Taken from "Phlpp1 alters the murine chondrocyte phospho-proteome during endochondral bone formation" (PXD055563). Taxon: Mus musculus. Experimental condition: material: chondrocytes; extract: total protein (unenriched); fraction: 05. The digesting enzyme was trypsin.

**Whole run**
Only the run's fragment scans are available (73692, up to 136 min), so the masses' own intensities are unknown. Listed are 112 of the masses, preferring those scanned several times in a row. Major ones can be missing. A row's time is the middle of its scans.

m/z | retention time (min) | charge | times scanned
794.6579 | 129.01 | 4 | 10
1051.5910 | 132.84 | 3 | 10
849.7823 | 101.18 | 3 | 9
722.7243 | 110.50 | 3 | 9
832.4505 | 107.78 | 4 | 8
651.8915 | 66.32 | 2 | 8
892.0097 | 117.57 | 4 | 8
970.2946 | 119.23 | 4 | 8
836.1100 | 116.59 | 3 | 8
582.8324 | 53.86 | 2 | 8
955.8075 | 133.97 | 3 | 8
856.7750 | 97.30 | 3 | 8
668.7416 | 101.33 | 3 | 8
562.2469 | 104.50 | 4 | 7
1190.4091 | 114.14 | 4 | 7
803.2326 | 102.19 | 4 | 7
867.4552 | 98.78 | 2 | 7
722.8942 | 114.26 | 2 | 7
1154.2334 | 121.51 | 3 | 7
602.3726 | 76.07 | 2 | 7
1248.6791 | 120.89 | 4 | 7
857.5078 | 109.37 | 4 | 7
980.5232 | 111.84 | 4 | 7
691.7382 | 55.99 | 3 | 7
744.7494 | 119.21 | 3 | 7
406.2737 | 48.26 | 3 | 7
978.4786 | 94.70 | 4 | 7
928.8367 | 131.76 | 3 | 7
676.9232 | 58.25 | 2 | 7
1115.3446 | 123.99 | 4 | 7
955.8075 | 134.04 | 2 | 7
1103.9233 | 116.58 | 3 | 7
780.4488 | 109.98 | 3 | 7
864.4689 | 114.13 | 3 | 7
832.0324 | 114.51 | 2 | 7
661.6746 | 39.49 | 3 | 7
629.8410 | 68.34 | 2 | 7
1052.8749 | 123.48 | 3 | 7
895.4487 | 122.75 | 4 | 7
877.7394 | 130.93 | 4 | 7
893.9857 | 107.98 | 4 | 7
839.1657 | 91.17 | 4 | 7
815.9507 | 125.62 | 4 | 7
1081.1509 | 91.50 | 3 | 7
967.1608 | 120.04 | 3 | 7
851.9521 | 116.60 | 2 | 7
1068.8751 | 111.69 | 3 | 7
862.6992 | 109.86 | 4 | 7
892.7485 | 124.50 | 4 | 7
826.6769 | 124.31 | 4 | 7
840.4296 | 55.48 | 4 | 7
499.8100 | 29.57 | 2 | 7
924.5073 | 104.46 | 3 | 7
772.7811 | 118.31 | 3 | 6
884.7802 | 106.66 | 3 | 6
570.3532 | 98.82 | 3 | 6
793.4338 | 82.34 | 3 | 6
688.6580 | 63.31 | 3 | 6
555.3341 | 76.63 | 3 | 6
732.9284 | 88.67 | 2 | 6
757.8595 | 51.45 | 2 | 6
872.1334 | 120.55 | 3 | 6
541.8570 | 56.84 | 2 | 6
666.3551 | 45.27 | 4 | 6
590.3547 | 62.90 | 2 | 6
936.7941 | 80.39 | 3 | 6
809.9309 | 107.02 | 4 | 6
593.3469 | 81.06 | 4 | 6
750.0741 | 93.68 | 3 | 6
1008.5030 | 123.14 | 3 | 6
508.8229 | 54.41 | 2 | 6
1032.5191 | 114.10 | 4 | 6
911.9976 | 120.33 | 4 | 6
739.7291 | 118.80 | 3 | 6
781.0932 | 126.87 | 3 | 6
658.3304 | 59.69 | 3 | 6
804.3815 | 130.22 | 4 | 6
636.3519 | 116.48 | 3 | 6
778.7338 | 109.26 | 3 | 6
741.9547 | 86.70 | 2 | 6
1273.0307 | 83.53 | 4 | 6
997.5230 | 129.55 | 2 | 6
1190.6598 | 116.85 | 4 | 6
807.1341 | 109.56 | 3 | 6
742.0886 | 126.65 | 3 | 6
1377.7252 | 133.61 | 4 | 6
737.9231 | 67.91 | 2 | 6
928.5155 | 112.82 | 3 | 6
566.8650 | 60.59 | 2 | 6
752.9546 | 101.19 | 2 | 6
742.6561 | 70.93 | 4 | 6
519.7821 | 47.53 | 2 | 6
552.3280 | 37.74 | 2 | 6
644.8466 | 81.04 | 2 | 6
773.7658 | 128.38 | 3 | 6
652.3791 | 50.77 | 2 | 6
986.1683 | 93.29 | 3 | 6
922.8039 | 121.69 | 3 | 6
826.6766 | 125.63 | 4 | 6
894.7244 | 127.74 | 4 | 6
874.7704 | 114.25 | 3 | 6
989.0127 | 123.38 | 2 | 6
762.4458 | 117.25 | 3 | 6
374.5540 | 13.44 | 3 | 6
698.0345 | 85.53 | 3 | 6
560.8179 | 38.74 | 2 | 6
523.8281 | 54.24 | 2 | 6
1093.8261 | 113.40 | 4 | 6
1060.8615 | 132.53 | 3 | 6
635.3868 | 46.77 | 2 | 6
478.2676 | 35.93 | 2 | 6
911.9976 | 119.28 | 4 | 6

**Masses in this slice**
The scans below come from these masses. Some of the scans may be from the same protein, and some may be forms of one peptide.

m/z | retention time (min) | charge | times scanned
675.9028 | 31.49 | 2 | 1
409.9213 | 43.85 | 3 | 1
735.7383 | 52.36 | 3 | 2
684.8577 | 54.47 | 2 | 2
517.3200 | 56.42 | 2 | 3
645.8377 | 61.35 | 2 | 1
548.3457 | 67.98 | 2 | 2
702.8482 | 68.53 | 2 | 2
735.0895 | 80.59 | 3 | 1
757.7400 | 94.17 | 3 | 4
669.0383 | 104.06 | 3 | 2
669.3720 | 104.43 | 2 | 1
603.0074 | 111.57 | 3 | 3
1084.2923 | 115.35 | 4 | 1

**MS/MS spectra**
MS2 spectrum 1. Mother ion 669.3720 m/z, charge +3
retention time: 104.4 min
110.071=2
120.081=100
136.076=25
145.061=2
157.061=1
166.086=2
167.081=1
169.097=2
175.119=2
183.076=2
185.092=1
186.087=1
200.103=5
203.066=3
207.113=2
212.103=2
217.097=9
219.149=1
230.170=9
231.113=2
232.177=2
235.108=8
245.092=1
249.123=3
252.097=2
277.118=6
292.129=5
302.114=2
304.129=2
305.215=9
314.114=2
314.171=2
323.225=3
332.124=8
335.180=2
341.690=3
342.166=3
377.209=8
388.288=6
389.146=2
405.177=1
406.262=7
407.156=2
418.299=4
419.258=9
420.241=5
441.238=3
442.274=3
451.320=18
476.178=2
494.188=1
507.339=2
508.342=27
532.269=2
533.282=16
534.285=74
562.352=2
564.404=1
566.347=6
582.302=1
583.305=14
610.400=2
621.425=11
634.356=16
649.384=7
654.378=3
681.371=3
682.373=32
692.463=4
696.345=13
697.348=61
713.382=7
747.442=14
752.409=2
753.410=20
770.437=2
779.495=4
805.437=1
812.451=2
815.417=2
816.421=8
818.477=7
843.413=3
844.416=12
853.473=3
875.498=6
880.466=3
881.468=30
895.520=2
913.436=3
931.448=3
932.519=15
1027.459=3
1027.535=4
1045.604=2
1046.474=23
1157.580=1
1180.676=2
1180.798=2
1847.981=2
Assignments:
m/z 451.320: y1+ +K(tmtpro)
m/z 566.347: y2+ +D
m/z 713.382: y3+ +M(ox)
m/z 812.451: y4+ +V
m/z 406.262: b1+ +(tmtpro)-T
m/z 634.356: b3+ +PM
m/z 747.442: b4+ +I
m/z 818.477: b5+ +A
m/z 875.498: b6+ +G
m/z 932.519: b7+ +G
m/z 1045.604: b8+ +L
m/z 649.384: y3-CH4SO+
m/z 895.520: y5-CH4SO+
m/z 186.087: internal AGG
m/z 120.081: immonium F
m/z 305.215: whole tag
Putative IDs: {"(tmtpro)-TPMIAGGLFVM(ox)DK(tmtpro) as its M+2 isotope": 0.90}

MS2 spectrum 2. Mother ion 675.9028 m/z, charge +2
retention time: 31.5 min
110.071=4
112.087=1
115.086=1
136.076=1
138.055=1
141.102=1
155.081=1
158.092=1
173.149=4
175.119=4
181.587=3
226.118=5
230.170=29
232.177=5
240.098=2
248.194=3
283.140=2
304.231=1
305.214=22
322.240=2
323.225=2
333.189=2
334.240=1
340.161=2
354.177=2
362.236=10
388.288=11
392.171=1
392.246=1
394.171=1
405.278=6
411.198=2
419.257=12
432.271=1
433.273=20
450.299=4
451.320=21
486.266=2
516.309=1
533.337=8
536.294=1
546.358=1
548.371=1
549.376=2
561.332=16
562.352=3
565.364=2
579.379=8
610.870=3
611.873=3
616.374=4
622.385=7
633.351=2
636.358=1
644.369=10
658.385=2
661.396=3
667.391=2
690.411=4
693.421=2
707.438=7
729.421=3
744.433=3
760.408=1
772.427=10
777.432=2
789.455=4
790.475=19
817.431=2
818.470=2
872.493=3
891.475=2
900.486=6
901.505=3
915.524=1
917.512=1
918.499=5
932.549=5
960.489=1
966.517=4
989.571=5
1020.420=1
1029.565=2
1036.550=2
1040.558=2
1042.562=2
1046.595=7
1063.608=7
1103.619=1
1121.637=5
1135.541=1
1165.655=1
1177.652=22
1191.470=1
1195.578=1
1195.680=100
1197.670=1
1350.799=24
Assignments:
m/z 451.320: y1+ +K(tmtpro)
m/z 579.379: y2+ +Q
m/z 707.438: y3+ +Q
m/z 932.549: y5+ +PQ
m/z 989.571: y6+ +G
m/z 362.236: b1+ +(tmtpro)-G
m/z 419.257: b2+ +G
m/z 516.309: b3+ +P
m/z 644.369: b4+ +Q
m/z 772.427: b5+ +Q
m/z 900.486: b6+ +Q
m/z 562.352: y2-NH3+
m/z 690.411: y3-NH3+
m/z 818.470: y4-NH3+
m/z 915.524: y5-NH3+
m/z 334.240: a1+
m/z 616.374: a4+
m/z 744.433: a5+
m/z 872.493: a6+
m/z 667.391: precursor-NH3++
m/z 1350.799: precursor+
m/z 305.214: whole tag
Putative IDs: {"(tmtpro)-GGPQQQK(tmtpro)": 0.99}

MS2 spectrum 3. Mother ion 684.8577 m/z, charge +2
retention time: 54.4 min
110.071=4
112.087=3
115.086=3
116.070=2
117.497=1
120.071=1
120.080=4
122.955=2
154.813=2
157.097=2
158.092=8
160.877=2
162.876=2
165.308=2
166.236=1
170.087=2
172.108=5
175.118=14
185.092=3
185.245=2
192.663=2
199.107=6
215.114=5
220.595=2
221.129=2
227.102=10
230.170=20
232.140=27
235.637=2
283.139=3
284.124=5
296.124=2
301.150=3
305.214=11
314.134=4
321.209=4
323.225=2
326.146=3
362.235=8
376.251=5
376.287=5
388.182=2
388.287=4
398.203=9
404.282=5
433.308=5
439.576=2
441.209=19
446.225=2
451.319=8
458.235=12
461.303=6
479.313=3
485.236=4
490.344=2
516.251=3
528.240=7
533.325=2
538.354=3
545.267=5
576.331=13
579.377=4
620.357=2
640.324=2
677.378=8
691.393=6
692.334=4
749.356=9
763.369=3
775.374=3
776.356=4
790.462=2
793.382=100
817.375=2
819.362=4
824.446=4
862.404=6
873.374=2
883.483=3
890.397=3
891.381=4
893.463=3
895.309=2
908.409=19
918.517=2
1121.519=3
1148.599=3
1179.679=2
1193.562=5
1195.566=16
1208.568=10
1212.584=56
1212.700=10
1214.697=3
Assignments:
m/z 175.118: y1+ +R
m/z 232.140: y2+ +G
m/z 458.235: y4+ +PE
m/z 545.267: y5+ +S
m/z 692.334: y6+ +F
m/z 793.382: y7+ +T
m/z 908.409: y8+ +N(deam)
m/z 362.235: b1+ +(tmtpro)-G
m/z 461.303: b2+ +V
m/z 576.331: b3+ +N(deam)
m/z 677.378: b4+ +T
m/z 824.446: b5+ +F
m/z 158.092: y1-NH3+
m/z 215.114: y2-NH3+
m/z 441.209: y4-NH3+
m/z 528.240: y5-NH3+
m/z 775.374: y7-H2O+
m/z 776.356: y7-NH3+
m/z 890.397: y8-H2O+
m/z 891.381: y8-NH3+
m/z 893.463: b6-H2O+
m/z 433.308: a2+
m/z 157.097: internal SP-CO
m/z 185.092: internal SP
m/z 199.107: internal PE-CO
m/z 227.102: internal PE
m/z 284.124: internal PEG
m/z 296.124: internal SPE-H2O
m/z 314.134: internal SPE
m/z 112.087: immonium R-NH3
m/z 120.080: immonium F
m/z 305.214: whole tag
Putative IDs: {"(tmtpro)-GVN(deam)TFSPEGR": 0.99}

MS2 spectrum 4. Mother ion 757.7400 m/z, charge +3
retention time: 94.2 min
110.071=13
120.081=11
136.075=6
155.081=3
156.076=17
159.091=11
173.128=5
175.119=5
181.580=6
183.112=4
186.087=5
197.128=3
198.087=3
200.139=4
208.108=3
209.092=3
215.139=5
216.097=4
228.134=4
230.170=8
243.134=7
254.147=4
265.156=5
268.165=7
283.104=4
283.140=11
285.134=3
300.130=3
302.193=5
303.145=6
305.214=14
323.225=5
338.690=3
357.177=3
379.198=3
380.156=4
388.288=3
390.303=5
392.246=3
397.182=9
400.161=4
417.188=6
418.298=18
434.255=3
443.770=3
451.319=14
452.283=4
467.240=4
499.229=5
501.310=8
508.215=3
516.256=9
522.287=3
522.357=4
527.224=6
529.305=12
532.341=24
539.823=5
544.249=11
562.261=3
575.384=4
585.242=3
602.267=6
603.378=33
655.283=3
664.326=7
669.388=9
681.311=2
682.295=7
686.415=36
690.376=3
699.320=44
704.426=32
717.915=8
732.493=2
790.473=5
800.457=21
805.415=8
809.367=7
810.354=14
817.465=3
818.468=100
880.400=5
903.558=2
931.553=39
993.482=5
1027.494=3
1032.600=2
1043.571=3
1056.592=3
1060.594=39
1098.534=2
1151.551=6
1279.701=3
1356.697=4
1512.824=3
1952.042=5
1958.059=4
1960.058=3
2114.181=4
Assignments:
m/z 156.076: y1+ +H
m/z 303.145: y2+ +F
m/z 417.188: y3+ +N
m/z 602.267: y5+ +GQ
m/z 699.320: y6+ +P
m/z 1027.494: y9+ +TVQ
m/z 1098.534: y10+ +A
m/z 418.298: b1+ +(tmtpro)-L
m/z 532.341: b2+ +N
m/z 603.378: b3+ +A
m/z 704.426: b4+ +T
m/z 818.468: b5+ +N
m/z 931.553: b6+ +I
m/z 1060.594: b7+ +E
m/z 285.134: y2-H2O+
m/z 400.161: y3-NH3+
m/z 585.242: y5-NH3+
m/z 682.295: y6-NH3+
m/z 810.354: y7-NH3+
m/z 686.415: b4-H2O+
m/z 800.457: b5-H2O+
m/z 1043.571: b7-NH3+
m/z 1952.042: b16-NH3+
m/z 390.303: a1+
m/z 575.384: a3+
m/z 790.473: a5+
m/z 903.558: a6+
m/z 1032.600: a7+
m/z 155.081: internal PG
m/z 186.087: internal NA
m/z 198.087: internal TN-H2O
m/z 200.139: internal NI-CO
m/z 215.139: internal IE-CO
m/z 216.097: internal TN
m/z 228.134: internal NI
m/z 243.134: internal IE
m/z 283.140: internal QPG
m/z 300.130: internal GQN
m/z 357.177: internal NIE
m/z 397.182: internal PGQN
m/z 544.249: internal PGQNF
m/z 110.071: immonium H
m/z 120.081: immonium F
m/z 305.214: whole tag
Putative IDs: {"(tmtpro)-LNATNIELATVQPGQNFH": 0.99}

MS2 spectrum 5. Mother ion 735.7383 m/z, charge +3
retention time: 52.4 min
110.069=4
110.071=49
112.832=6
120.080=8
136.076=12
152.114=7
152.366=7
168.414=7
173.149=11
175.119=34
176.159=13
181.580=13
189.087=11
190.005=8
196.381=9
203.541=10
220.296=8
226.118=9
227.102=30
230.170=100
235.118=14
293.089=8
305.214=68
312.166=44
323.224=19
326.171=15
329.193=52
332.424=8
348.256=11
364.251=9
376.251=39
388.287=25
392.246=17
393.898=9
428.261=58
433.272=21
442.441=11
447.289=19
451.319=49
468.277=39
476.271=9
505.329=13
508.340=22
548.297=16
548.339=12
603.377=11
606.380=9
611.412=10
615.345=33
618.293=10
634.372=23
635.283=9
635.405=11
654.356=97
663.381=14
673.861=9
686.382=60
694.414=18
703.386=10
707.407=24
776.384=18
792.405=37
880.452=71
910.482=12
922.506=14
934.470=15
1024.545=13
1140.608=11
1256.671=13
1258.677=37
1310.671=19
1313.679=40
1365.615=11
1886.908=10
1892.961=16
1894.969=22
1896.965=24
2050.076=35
Assignments:
m/z 175.119: y1+ +R
m/z 329.193: y3+ +PG
m/z 428.261: y4+ +V
m/z 654.356: y6+ +PE
m/z 880.452: y8+ +PE
m/z 707.407: y10++ +TK(tmtpro)
m/z 376.251: b1+ +(tmtpro)-A
m/z 447.289: b2+ +A
m/z 548.339: b3+ +T
m/z 792.405: b5+ +ED
m/z 663.381: b7++ +TK(tmtpro)
m/z 312.166: y3-NH3+
m/z 348.256: a1+
m/z 326.171: internal PEV
m/z 305.214: whole tag
Putative IDs: {"(tmtpro)-AATEDTK(tmtpro)PEPEVPGR": 0.99}

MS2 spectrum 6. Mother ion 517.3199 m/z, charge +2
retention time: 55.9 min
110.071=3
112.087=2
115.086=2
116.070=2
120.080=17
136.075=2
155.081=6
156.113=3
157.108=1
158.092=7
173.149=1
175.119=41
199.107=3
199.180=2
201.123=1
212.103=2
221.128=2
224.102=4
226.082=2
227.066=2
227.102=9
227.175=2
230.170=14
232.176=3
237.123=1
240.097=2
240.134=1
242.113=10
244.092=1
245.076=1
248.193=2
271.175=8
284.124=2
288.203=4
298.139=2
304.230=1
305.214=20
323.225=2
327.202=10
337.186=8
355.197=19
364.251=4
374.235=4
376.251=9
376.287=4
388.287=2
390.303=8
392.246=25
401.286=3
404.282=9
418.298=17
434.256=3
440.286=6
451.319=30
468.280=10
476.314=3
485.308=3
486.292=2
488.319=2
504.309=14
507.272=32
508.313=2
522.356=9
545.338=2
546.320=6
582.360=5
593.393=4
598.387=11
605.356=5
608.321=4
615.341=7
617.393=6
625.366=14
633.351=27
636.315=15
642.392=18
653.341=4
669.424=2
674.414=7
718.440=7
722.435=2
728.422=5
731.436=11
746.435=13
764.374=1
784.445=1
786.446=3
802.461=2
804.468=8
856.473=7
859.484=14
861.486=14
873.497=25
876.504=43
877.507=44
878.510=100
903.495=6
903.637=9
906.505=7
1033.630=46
Assignments:
m/z 175.119: y1+ +R
m/z 288.203: y2+ +I
m/z 401.286: y3+ +L
m/z 488.319: y4+ +S
m/z 545.338: y5+ +G
m/z 642.392: y6+ +P
m/z 392.246: b1+ +(tmtpro)-S
m/z 546.320: b3+ +PG
m/z 633.351: b4+ +S
m/z 746.435: b5+ +L
m/z 157.108: y1-H2O+
m/z 158.092: y1-NH3+
m/z 271.175: y2-NH3+
m/z 625.366: y6-NH3+
m/z 615.341: b4-H2O+
m/z 728.422: b5-H2O+
m/z 364.251: a1+
m/z 605.356: a4+
m/z 718.440: a5+
m/z 508.313: precursor-H2O++
m/z 1033.630: precursor+
m/z 224.102: internal PGS-H2O
m/z 242.113: internal PGS
m/z 355.197: internal PGSL
m/z 468.280: internal PGSLI
m/z 112.087: immonium R-NH3
m/z 305.214: whole tag
Putative IDs: {"(tmtpro)-SPGSLIR": 0.99}

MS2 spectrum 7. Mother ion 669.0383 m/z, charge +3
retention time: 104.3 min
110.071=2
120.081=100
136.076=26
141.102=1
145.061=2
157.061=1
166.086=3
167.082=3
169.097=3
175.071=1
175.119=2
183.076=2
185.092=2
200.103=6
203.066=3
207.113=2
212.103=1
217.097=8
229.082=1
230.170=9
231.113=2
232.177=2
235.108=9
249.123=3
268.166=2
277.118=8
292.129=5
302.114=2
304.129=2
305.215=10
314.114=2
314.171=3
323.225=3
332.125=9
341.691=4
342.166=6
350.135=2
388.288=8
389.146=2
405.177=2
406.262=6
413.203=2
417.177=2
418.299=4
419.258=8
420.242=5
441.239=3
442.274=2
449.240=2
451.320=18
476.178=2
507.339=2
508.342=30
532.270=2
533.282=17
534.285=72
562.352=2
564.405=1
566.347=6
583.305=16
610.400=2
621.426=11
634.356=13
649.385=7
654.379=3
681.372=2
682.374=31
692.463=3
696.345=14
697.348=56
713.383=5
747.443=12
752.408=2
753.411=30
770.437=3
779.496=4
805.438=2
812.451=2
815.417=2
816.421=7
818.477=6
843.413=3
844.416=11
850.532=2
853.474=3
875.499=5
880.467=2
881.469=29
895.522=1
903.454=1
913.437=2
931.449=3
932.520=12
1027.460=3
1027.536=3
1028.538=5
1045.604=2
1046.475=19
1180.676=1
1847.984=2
Assignments:
m/z 451.320: y1+ +K(tmtpro)
m/z 566.347: y2+ +D
m/z 713.383: y3+ +M(ox)
m/z 812.451: y4+ +V
m/z 406.262: b1+ +(tmtpro)-T
m/z 634.356: b3+ +PM
m/z 747.443: b4+ +I
m/z 818.477: b5+ +A
m/z 875.499: b6+ +G
m/z 932.520: b7+ +G
m/z 1045.604: b8+ +L
m/z 649.385: y3-CH4SO+
m/z 895.522: y5-CH4SO+
m/z 120.081: immonium F
m/z 305.215: whole tag
Putative IDs: {"(tmtpro)-TPMIAGGLFVM(ox)DK(tmtpro) as its M+1 isotope": 0.90}

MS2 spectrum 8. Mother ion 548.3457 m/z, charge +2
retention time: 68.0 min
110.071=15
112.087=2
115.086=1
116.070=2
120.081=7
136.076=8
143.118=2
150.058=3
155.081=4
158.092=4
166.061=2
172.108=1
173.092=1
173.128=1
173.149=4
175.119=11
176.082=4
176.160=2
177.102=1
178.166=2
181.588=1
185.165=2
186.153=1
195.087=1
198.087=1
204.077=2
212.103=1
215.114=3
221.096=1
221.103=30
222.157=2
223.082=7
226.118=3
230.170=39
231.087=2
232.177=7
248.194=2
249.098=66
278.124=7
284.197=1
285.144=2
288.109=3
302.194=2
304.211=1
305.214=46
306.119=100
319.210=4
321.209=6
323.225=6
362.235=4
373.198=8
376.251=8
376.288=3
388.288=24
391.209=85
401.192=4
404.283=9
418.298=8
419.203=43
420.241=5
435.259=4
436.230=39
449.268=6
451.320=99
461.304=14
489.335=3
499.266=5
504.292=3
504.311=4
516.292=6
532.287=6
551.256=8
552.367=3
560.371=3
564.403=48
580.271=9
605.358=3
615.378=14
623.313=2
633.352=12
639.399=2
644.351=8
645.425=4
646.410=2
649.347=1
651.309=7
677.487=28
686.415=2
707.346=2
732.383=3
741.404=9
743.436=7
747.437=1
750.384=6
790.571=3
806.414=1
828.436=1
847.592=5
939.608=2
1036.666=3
Assignments:
m/z 451.320: y1+ +K(tmtpro)
m/z 564.403: y2+ +I
m/z 677.487: y3+ +L
m/z 419.203: b4+
m/z 532.287: b5+ +L
m/z 401.192: b4-H2O+
m/z 391.209: a4+
m/z 504.292: a5+
m/z 110.071: immonium H
m/z 305.214: whole tag
Putative IDs: {"SPPHLIK(tmtpro)": 0.70, "another sequence or form": 0.30}

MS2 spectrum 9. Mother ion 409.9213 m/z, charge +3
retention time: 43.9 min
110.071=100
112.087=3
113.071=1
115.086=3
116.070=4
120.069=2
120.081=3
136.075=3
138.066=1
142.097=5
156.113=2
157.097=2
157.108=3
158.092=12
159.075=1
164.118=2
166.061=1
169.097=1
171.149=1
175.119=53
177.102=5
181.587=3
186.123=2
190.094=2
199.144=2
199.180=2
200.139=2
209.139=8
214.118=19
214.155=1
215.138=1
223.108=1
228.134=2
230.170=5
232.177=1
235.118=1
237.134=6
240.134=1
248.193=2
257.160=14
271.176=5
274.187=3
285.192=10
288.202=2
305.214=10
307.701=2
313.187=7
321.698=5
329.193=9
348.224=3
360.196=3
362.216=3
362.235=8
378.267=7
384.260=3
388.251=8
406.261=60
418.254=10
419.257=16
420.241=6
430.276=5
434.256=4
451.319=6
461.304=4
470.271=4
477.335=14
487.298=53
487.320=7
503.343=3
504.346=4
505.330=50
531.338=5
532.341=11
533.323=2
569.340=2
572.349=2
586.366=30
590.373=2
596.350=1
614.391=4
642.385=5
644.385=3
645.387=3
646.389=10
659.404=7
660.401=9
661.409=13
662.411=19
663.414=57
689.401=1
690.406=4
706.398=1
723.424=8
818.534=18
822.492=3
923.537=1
Assignments:
m/z 175.119: y1+ +R
m/z 274.187: y2+ +V
m/z 430.276: y4+ +GV
m/z 487.298: y5+ +G
m/z 586.366: y6+ +V
m/z 723.424: y7+ +H
m/z 362.216: y7++
m/z 822.492: y8+ +V
m/z 406.261: b1+ +(tmtpro)-T
m/z 505.330: b2+ +V
m/z 642.385: b3+ +H
m/z 321.698: b3++
m/z 157.108: y1-H2O+
m/z 158.092: y1-NH3+
m/z 257.160: y2-NH3+
m/z 470.271: y5-NH3+
m/z 569.340: y6-NH3+
m/z 706.398: y7-NH3+
m/z 487.320: b2-H2O+
m/z 378.267: a1+
m/z 477.335: a2+
m/z 614.391: a3+
m/z 157.097: internal VG
m/z 171.149: internal VV-CO
m/z 199.144: internal VV
m/z 209.139: internal VH-CO
m/z 214.118: internal VGG
m/z 237.134: internal VH
m/z 313.187: internal VGGV
m/z 110.071: immonium H
m/z 112.087: immonium R-NH3
m/z 305.214: whole tag
Putative IDs: {"(tmtpro)-TVHVGGVVR": 0.99}

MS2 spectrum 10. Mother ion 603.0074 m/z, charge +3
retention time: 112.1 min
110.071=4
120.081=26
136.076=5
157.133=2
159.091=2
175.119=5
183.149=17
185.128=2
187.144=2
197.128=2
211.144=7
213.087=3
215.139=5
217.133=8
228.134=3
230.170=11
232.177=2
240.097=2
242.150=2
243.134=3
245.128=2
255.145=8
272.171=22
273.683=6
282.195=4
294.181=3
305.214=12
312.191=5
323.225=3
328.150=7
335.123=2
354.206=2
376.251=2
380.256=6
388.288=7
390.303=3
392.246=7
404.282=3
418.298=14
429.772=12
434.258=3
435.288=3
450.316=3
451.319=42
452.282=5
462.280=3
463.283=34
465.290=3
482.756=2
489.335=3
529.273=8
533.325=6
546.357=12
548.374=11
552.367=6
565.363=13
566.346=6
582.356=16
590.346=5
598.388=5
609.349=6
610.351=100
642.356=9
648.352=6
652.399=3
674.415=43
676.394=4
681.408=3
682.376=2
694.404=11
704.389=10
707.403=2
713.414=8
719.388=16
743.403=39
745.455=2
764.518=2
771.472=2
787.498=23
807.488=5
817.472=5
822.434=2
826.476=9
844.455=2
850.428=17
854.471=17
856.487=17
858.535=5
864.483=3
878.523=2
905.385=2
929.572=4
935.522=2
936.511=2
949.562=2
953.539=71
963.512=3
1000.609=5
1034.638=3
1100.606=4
Assignments:
m/z 175.119: y1+ +R
m/z 272.171: y2+ +P
m/z 529.273: y4+ +QE
m/z 642.356: y5+ +L
m/z 743.403: y6+ +T
m/z 856.487: y7+ +I
m/z 953.539: y8+ +P
m/z 1100.606: y9+ +F
m/z 392.246: b1+ +(tmtpro)-S
m/z 463.283: b2+ +A
m/z 610.351: b3+ +F
m/z 707.403: b4+ +P
m/z 854.471: b5+ +F
m/z 255.145: y2-NH3+
m/z 935.522: y8-H2O+
m/z 936.511: y8-NH3+
m/z 435.288: a2+
m/z 582.356: a3+
m/z 826.476: a5+
m/z 183.149: internal PI-CO
m/z 187.144: internal IT-CO
m/z 197.128: internal IT-H2O
m/z 211.144: internal PI
m/z 215.139: internal IT
m/z 217.133: internal FP-CO
m/z 242.150: internal LQ
m/z 245.128: internal FP
m/z 294.181: internal PIT-H2O
m/z 312.191: internal PIT
m/z 682.376: internal PITLQE
m/z 120.081: immonium F
m/z 305.214: whole tag
Putative IDs: {"(tmtpro)-SAFPFPITLQEPR": 0.99}

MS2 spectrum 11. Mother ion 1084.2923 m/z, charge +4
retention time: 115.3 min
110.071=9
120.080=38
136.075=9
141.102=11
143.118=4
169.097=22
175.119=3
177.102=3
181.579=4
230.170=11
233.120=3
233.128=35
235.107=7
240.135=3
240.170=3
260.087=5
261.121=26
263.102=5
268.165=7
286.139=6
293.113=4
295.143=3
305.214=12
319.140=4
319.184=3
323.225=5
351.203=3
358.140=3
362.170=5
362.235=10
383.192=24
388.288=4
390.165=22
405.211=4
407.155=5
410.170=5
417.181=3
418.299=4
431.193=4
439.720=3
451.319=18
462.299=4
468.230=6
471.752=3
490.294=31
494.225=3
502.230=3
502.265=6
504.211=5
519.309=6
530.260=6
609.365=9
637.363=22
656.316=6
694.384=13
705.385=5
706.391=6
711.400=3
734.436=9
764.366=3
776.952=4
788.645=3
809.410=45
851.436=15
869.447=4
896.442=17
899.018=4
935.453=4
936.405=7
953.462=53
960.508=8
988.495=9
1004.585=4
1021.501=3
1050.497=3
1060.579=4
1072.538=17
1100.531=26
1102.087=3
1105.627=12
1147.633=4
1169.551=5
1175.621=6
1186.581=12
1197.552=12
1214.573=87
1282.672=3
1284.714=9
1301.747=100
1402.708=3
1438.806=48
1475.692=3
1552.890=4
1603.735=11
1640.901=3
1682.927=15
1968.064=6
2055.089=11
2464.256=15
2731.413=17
Assignments:
m/z 451.319: y1+ +K(tmtpro)
m/z 734.436: y4+ +PAD
m/z 1004.585: y6+ +NR
m/z 1105.627: y7+ +T
m/z 1301.747: y9+ +PV
m/z 1438.806: y10+ +H
m/z 1682.927: y12+ +MI
m/z 1968.064: y15+ +GDI
m/z 2055.089: y16+ +S
m/z 2464.256: y19+ +DFF
m/z 2731.413: y22+ +PAV
m/z 362.235: b1+ +(tmtpro)-G
m/z 490.294: b2+ +Q
m/z 637.363: b3+ +F
m/z 694.384: b4+ +G
m/z 809.410: b5+ +D
m/z 896.442: b6+ +S
m/z 953.462: b7+ +G
m/z 1100.531: b8+ +F
m/z 1214.573: b9+ +N
m/z 1603.735: b12+ +PYE
m/z 1284.714: y9-NH3+
m/z 711.400: y10-NH3++
m/z 935.453: b7-H2O+
m/z 1197.552: b9-NH3+
m/z 462.299: a2+
m/z 609.365: a3+
m/z 1072.538: a8+
m/z 1186.581: a9+
m/z 141.102: internal PA-CO
m/z 169.097: internal PA
m/z 233.128: internal PY-CO
m/z 235.107: internal FS
m/z 260.087: internal GDS
m/z 261.121: internal PY
m/z 263.102: internal DF
m/z 268.165: internal PAV
m/z 286.139: internal AVD
m/z 293.113: internal YE
m/z 295.143: internal FF
m/z 319.140: internal GFN
m/z 362.170: internal VDF
m/z 383.192: internal PAVD
m/z 390.165: internal PYE
m/z 407.155: internal FGDS
m/z 410.170: internal DFF
m/z 417.181: internal GDIM
m/z 504.211: internal NPYE
m/z 530.260: internal PAVDF
m/z 110.071: immonium H
m/z 120.080: immonium F
m/z 136.075: immonium Y
m/z 305.214: whole tag
Putative IDs: {"(tmtpro)-GQFGDSGFNPYEPAVDFFSGDIMIHPVTNRPADK(tmtpro)": 0.99}

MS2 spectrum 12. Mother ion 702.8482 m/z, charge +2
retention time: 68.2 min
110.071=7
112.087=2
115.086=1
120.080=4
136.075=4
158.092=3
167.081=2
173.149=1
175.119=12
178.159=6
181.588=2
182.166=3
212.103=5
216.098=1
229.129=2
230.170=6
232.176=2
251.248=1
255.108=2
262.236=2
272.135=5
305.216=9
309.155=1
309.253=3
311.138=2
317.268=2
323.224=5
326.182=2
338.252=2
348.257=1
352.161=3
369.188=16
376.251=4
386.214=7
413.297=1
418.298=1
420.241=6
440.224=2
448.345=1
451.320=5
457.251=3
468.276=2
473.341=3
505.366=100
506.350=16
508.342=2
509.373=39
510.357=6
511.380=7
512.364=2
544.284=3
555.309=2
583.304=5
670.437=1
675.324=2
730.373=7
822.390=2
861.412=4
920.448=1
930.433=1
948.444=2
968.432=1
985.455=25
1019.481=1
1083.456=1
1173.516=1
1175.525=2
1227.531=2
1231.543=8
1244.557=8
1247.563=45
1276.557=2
Assignments:
m/z 175.119: y1+ +R
m/z 675.324: y6+
m/z 822.390: y7+ +F
m/z 985.455: y8+ +Y
m/z 420.241: b1+ +(tmtpro)-D
m/z 583.304: b2+ +Y
m/z 730.373: b3+ +F
m/z 158.092: y1-NH3+
m/z 968.432: y8-NH3+
m/z 555.309: a2+
m/z 112.087: immonium R-NH3
m/z 120.080: immonium F
m/z 136.075: immonium Y
m/z 305.216: whole tag
Putative IDs: {"(tmtpro)-DYFVSC(cam)PGR": 0.95}

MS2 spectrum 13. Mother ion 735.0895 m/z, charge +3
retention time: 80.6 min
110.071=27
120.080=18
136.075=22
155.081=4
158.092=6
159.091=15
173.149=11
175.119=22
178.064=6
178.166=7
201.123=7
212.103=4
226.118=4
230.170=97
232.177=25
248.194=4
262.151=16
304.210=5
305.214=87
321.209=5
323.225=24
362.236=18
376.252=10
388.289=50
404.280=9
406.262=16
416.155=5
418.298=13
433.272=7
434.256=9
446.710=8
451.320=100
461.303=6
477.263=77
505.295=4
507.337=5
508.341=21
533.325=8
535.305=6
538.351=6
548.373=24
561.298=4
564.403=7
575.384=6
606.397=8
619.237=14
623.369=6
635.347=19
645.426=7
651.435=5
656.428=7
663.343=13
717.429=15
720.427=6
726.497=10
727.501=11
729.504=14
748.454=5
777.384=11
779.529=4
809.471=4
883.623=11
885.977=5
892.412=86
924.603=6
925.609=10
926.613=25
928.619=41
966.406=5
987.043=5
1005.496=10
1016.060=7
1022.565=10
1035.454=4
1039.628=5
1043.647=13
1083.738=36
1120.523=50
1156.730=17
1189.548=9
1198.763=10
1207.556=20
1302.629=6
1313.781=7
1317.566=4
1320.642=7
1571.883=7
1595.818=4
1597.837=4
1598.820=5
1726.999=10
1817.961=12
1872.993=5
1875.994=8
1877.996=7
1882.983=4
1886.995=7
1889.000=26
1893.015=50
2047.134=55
Assignments:
m/z 451.320: y1+ +K(tmtpro)
m/z 883.623: y2+ +K(tmtpro)
m/z 1083.738: y4+ +SI
m/z 1198.763: y5+ +D
m/z 656.428: y6++ +I
m/z 1726.999: y9+ +WND
m/z 362.236: b1+ +(tmtpro)-G
m/z 477.263: b2+ +D
m/z 663.343: b3+ +W
m/z 777.384: b4+ +N
m/z 892.412: b5+ +D
m/z 1005.496: b6+ +I
m/z 1120.523: b7+ +D
m/z 1207.556: b8+ +S
m/z 1320.642: b9+ +I
m/z 1189.548: b8-H2O+
m/z 1302.629: b9-H2O+
m/z 635.347: a3+
m/z 416.155: internal DWN
m/z 748.454: internal DSIK(tmtpro)
m/z 159.091: immonium W
m/z 305.214: whole tag
Putative IDs: {"(tmtpro)-GDWNDIDSIK(tmtpro)K(tmtpro)": 0.99}

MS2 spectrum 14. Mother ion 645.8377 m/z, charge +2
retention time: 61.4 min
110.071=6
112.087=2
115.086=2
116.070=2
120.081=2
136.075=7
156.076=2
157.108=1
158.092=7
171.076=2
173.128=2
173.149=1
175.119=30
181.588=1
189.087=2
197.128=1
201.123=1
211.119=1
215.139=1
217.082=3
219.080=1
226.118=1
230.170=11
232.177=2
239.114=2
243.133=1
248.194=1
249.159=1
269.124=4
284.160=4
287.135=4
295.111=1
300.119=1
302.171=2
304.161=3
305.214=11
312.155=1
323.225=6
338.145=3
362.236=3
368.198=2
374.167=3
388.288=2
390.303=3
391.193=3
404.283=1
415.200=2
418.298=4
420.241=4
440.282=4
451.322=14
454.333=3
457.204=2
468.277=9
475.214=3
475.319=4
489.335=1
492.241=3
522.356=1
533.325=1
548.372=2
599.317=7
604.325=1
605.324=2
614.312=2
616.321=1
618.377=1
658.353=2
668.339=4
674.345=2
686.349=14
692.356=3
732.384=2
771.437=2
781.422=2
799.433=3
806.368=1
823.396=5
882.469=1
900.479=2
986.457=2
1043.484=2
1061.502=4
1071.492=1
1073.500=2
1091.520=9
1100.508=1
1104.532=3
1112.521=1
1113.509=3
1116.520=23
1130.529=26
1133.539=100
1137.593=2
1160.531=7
Assignments:
m/z 175.119: y1+ +R
m/z 304.161: y2+ +E
m/z 391.193: y3+ +S
m/z 492.241: y4+ +T
m/z 605.324: y5+ +I
m/z 692.356: y6+ +S
m/z 823.396: y7+ +M
m/z 468.277: b1+ +(tmtpro)-Y
m/z 599.317: b2+ +M
m/z 686.349: b3+ +S
m/z 799.433: b4+ +I
m/z 900.479: b5+ +T
m/z 157.108: y1-H2O+
m/z 158.092: y1-NH3+
m/z 287.135: y2-NH3+
m/z 374.167: y3-NH3+
m/z 475.214: y4-NH3+
m/z 674.345: y6-H2O+
m/z 806.368: y7-NH3+
m/z 668.339: b3-H2O+
m/z 781.422: b4-H2O+
m/z 882.469: b5-H2O+
m/z 440.282: a1+
m/z 658.353: a3+
m/z 771.437: a4+
m/z 284.160: internal SIT-H2O
m/z 302.171: internal SIT
m/z 112.087: immonium R-NH3
m/z 136.075: immonium Y
m/z 305.214: whole tag
Putative IDs: {"(tmtpro)-YMSITSER": 0.99}

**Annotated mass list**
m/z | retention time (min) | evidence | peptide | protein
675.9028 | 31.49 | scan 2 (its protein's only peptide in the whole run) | (tmtpro)-GGPQQQK(tmtpro) | Lsm4 (rests on one peptide)
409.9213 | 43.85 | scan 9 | (tmtpro)-TVHVGGVVR | Bop1
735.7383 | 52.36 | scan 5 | (tmtpro)-AATEDTK(tmtpro)PEPEVPGR | Arhgap31
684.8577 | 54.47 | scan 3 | (tmtpro)-GVN(deam)TFSPEGR | Psma5
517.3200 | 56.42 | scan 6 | (tmtpro)-SPGSLIR | Galnt2
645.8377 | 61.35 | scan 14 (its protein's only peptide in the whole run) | (tmtpro)-YMSITSER | Efemp2 (rests on one peptide)
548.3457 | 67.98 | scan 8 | SPPHLIK(tmtpro) (uncertain) | Galnt2 (or a close relative), if the peptide is right
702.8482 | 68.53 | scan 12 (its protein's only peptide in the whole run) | (tmtpro)-DYFVSC(cam)PGR | Hpx (rests on one peptide)
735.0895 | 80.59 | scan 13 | (tmtpro)-GDWNDIDSIK(tmtpro)K(tmtpro) | Galnt2
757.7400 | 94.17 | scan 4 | (tmtpro)-LNATNIELATVQPGQNFH | Psma5
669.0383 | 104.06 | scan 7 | (tmtpro)-TPMIAGGLFVM(ox)DK(tmtpro) as its M+1 isotope | Galnt2
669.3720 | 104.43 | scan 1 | (tmtpro)-TPMIAGGLFVM(ox)DK(tmtpro) as its M+2 isotope | Galnt2
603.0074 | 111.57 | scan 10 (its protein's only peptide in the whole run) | (tmtpro)-SAFPFPITLQEPR | Sorbs3 (rests on one peptide)
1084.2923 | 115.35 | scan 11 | (tmtpro)-GQFGDSGFNPYEPAVDFFSGDIMIHPVTNRPADK(tmtpro) | Bop1

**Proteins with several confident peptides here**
- Scans 1, 6, 7 and 13: 3 peptides of Polypeptide N-acetylgalactosaminyltransferase 2 (Galnt2, Q6PB93). These scans cover residues 42-52, 302-314 and 502-508 of its 570 residues. Scan 8 may belong here too.
- Scans 3 and 4: 2 peptides of Proteasome subunit alpha type-5 (Psma5, Q9Z2U1). These scans cover residues 11-20 and 210-227 of its 241 residues.
- Scans 9 and 11: 2 peptides of Ribosome biogenesis protein BOP1 (Bop1, P97452). These scans cover residues 196-229 and 436-444 of its 732 residues.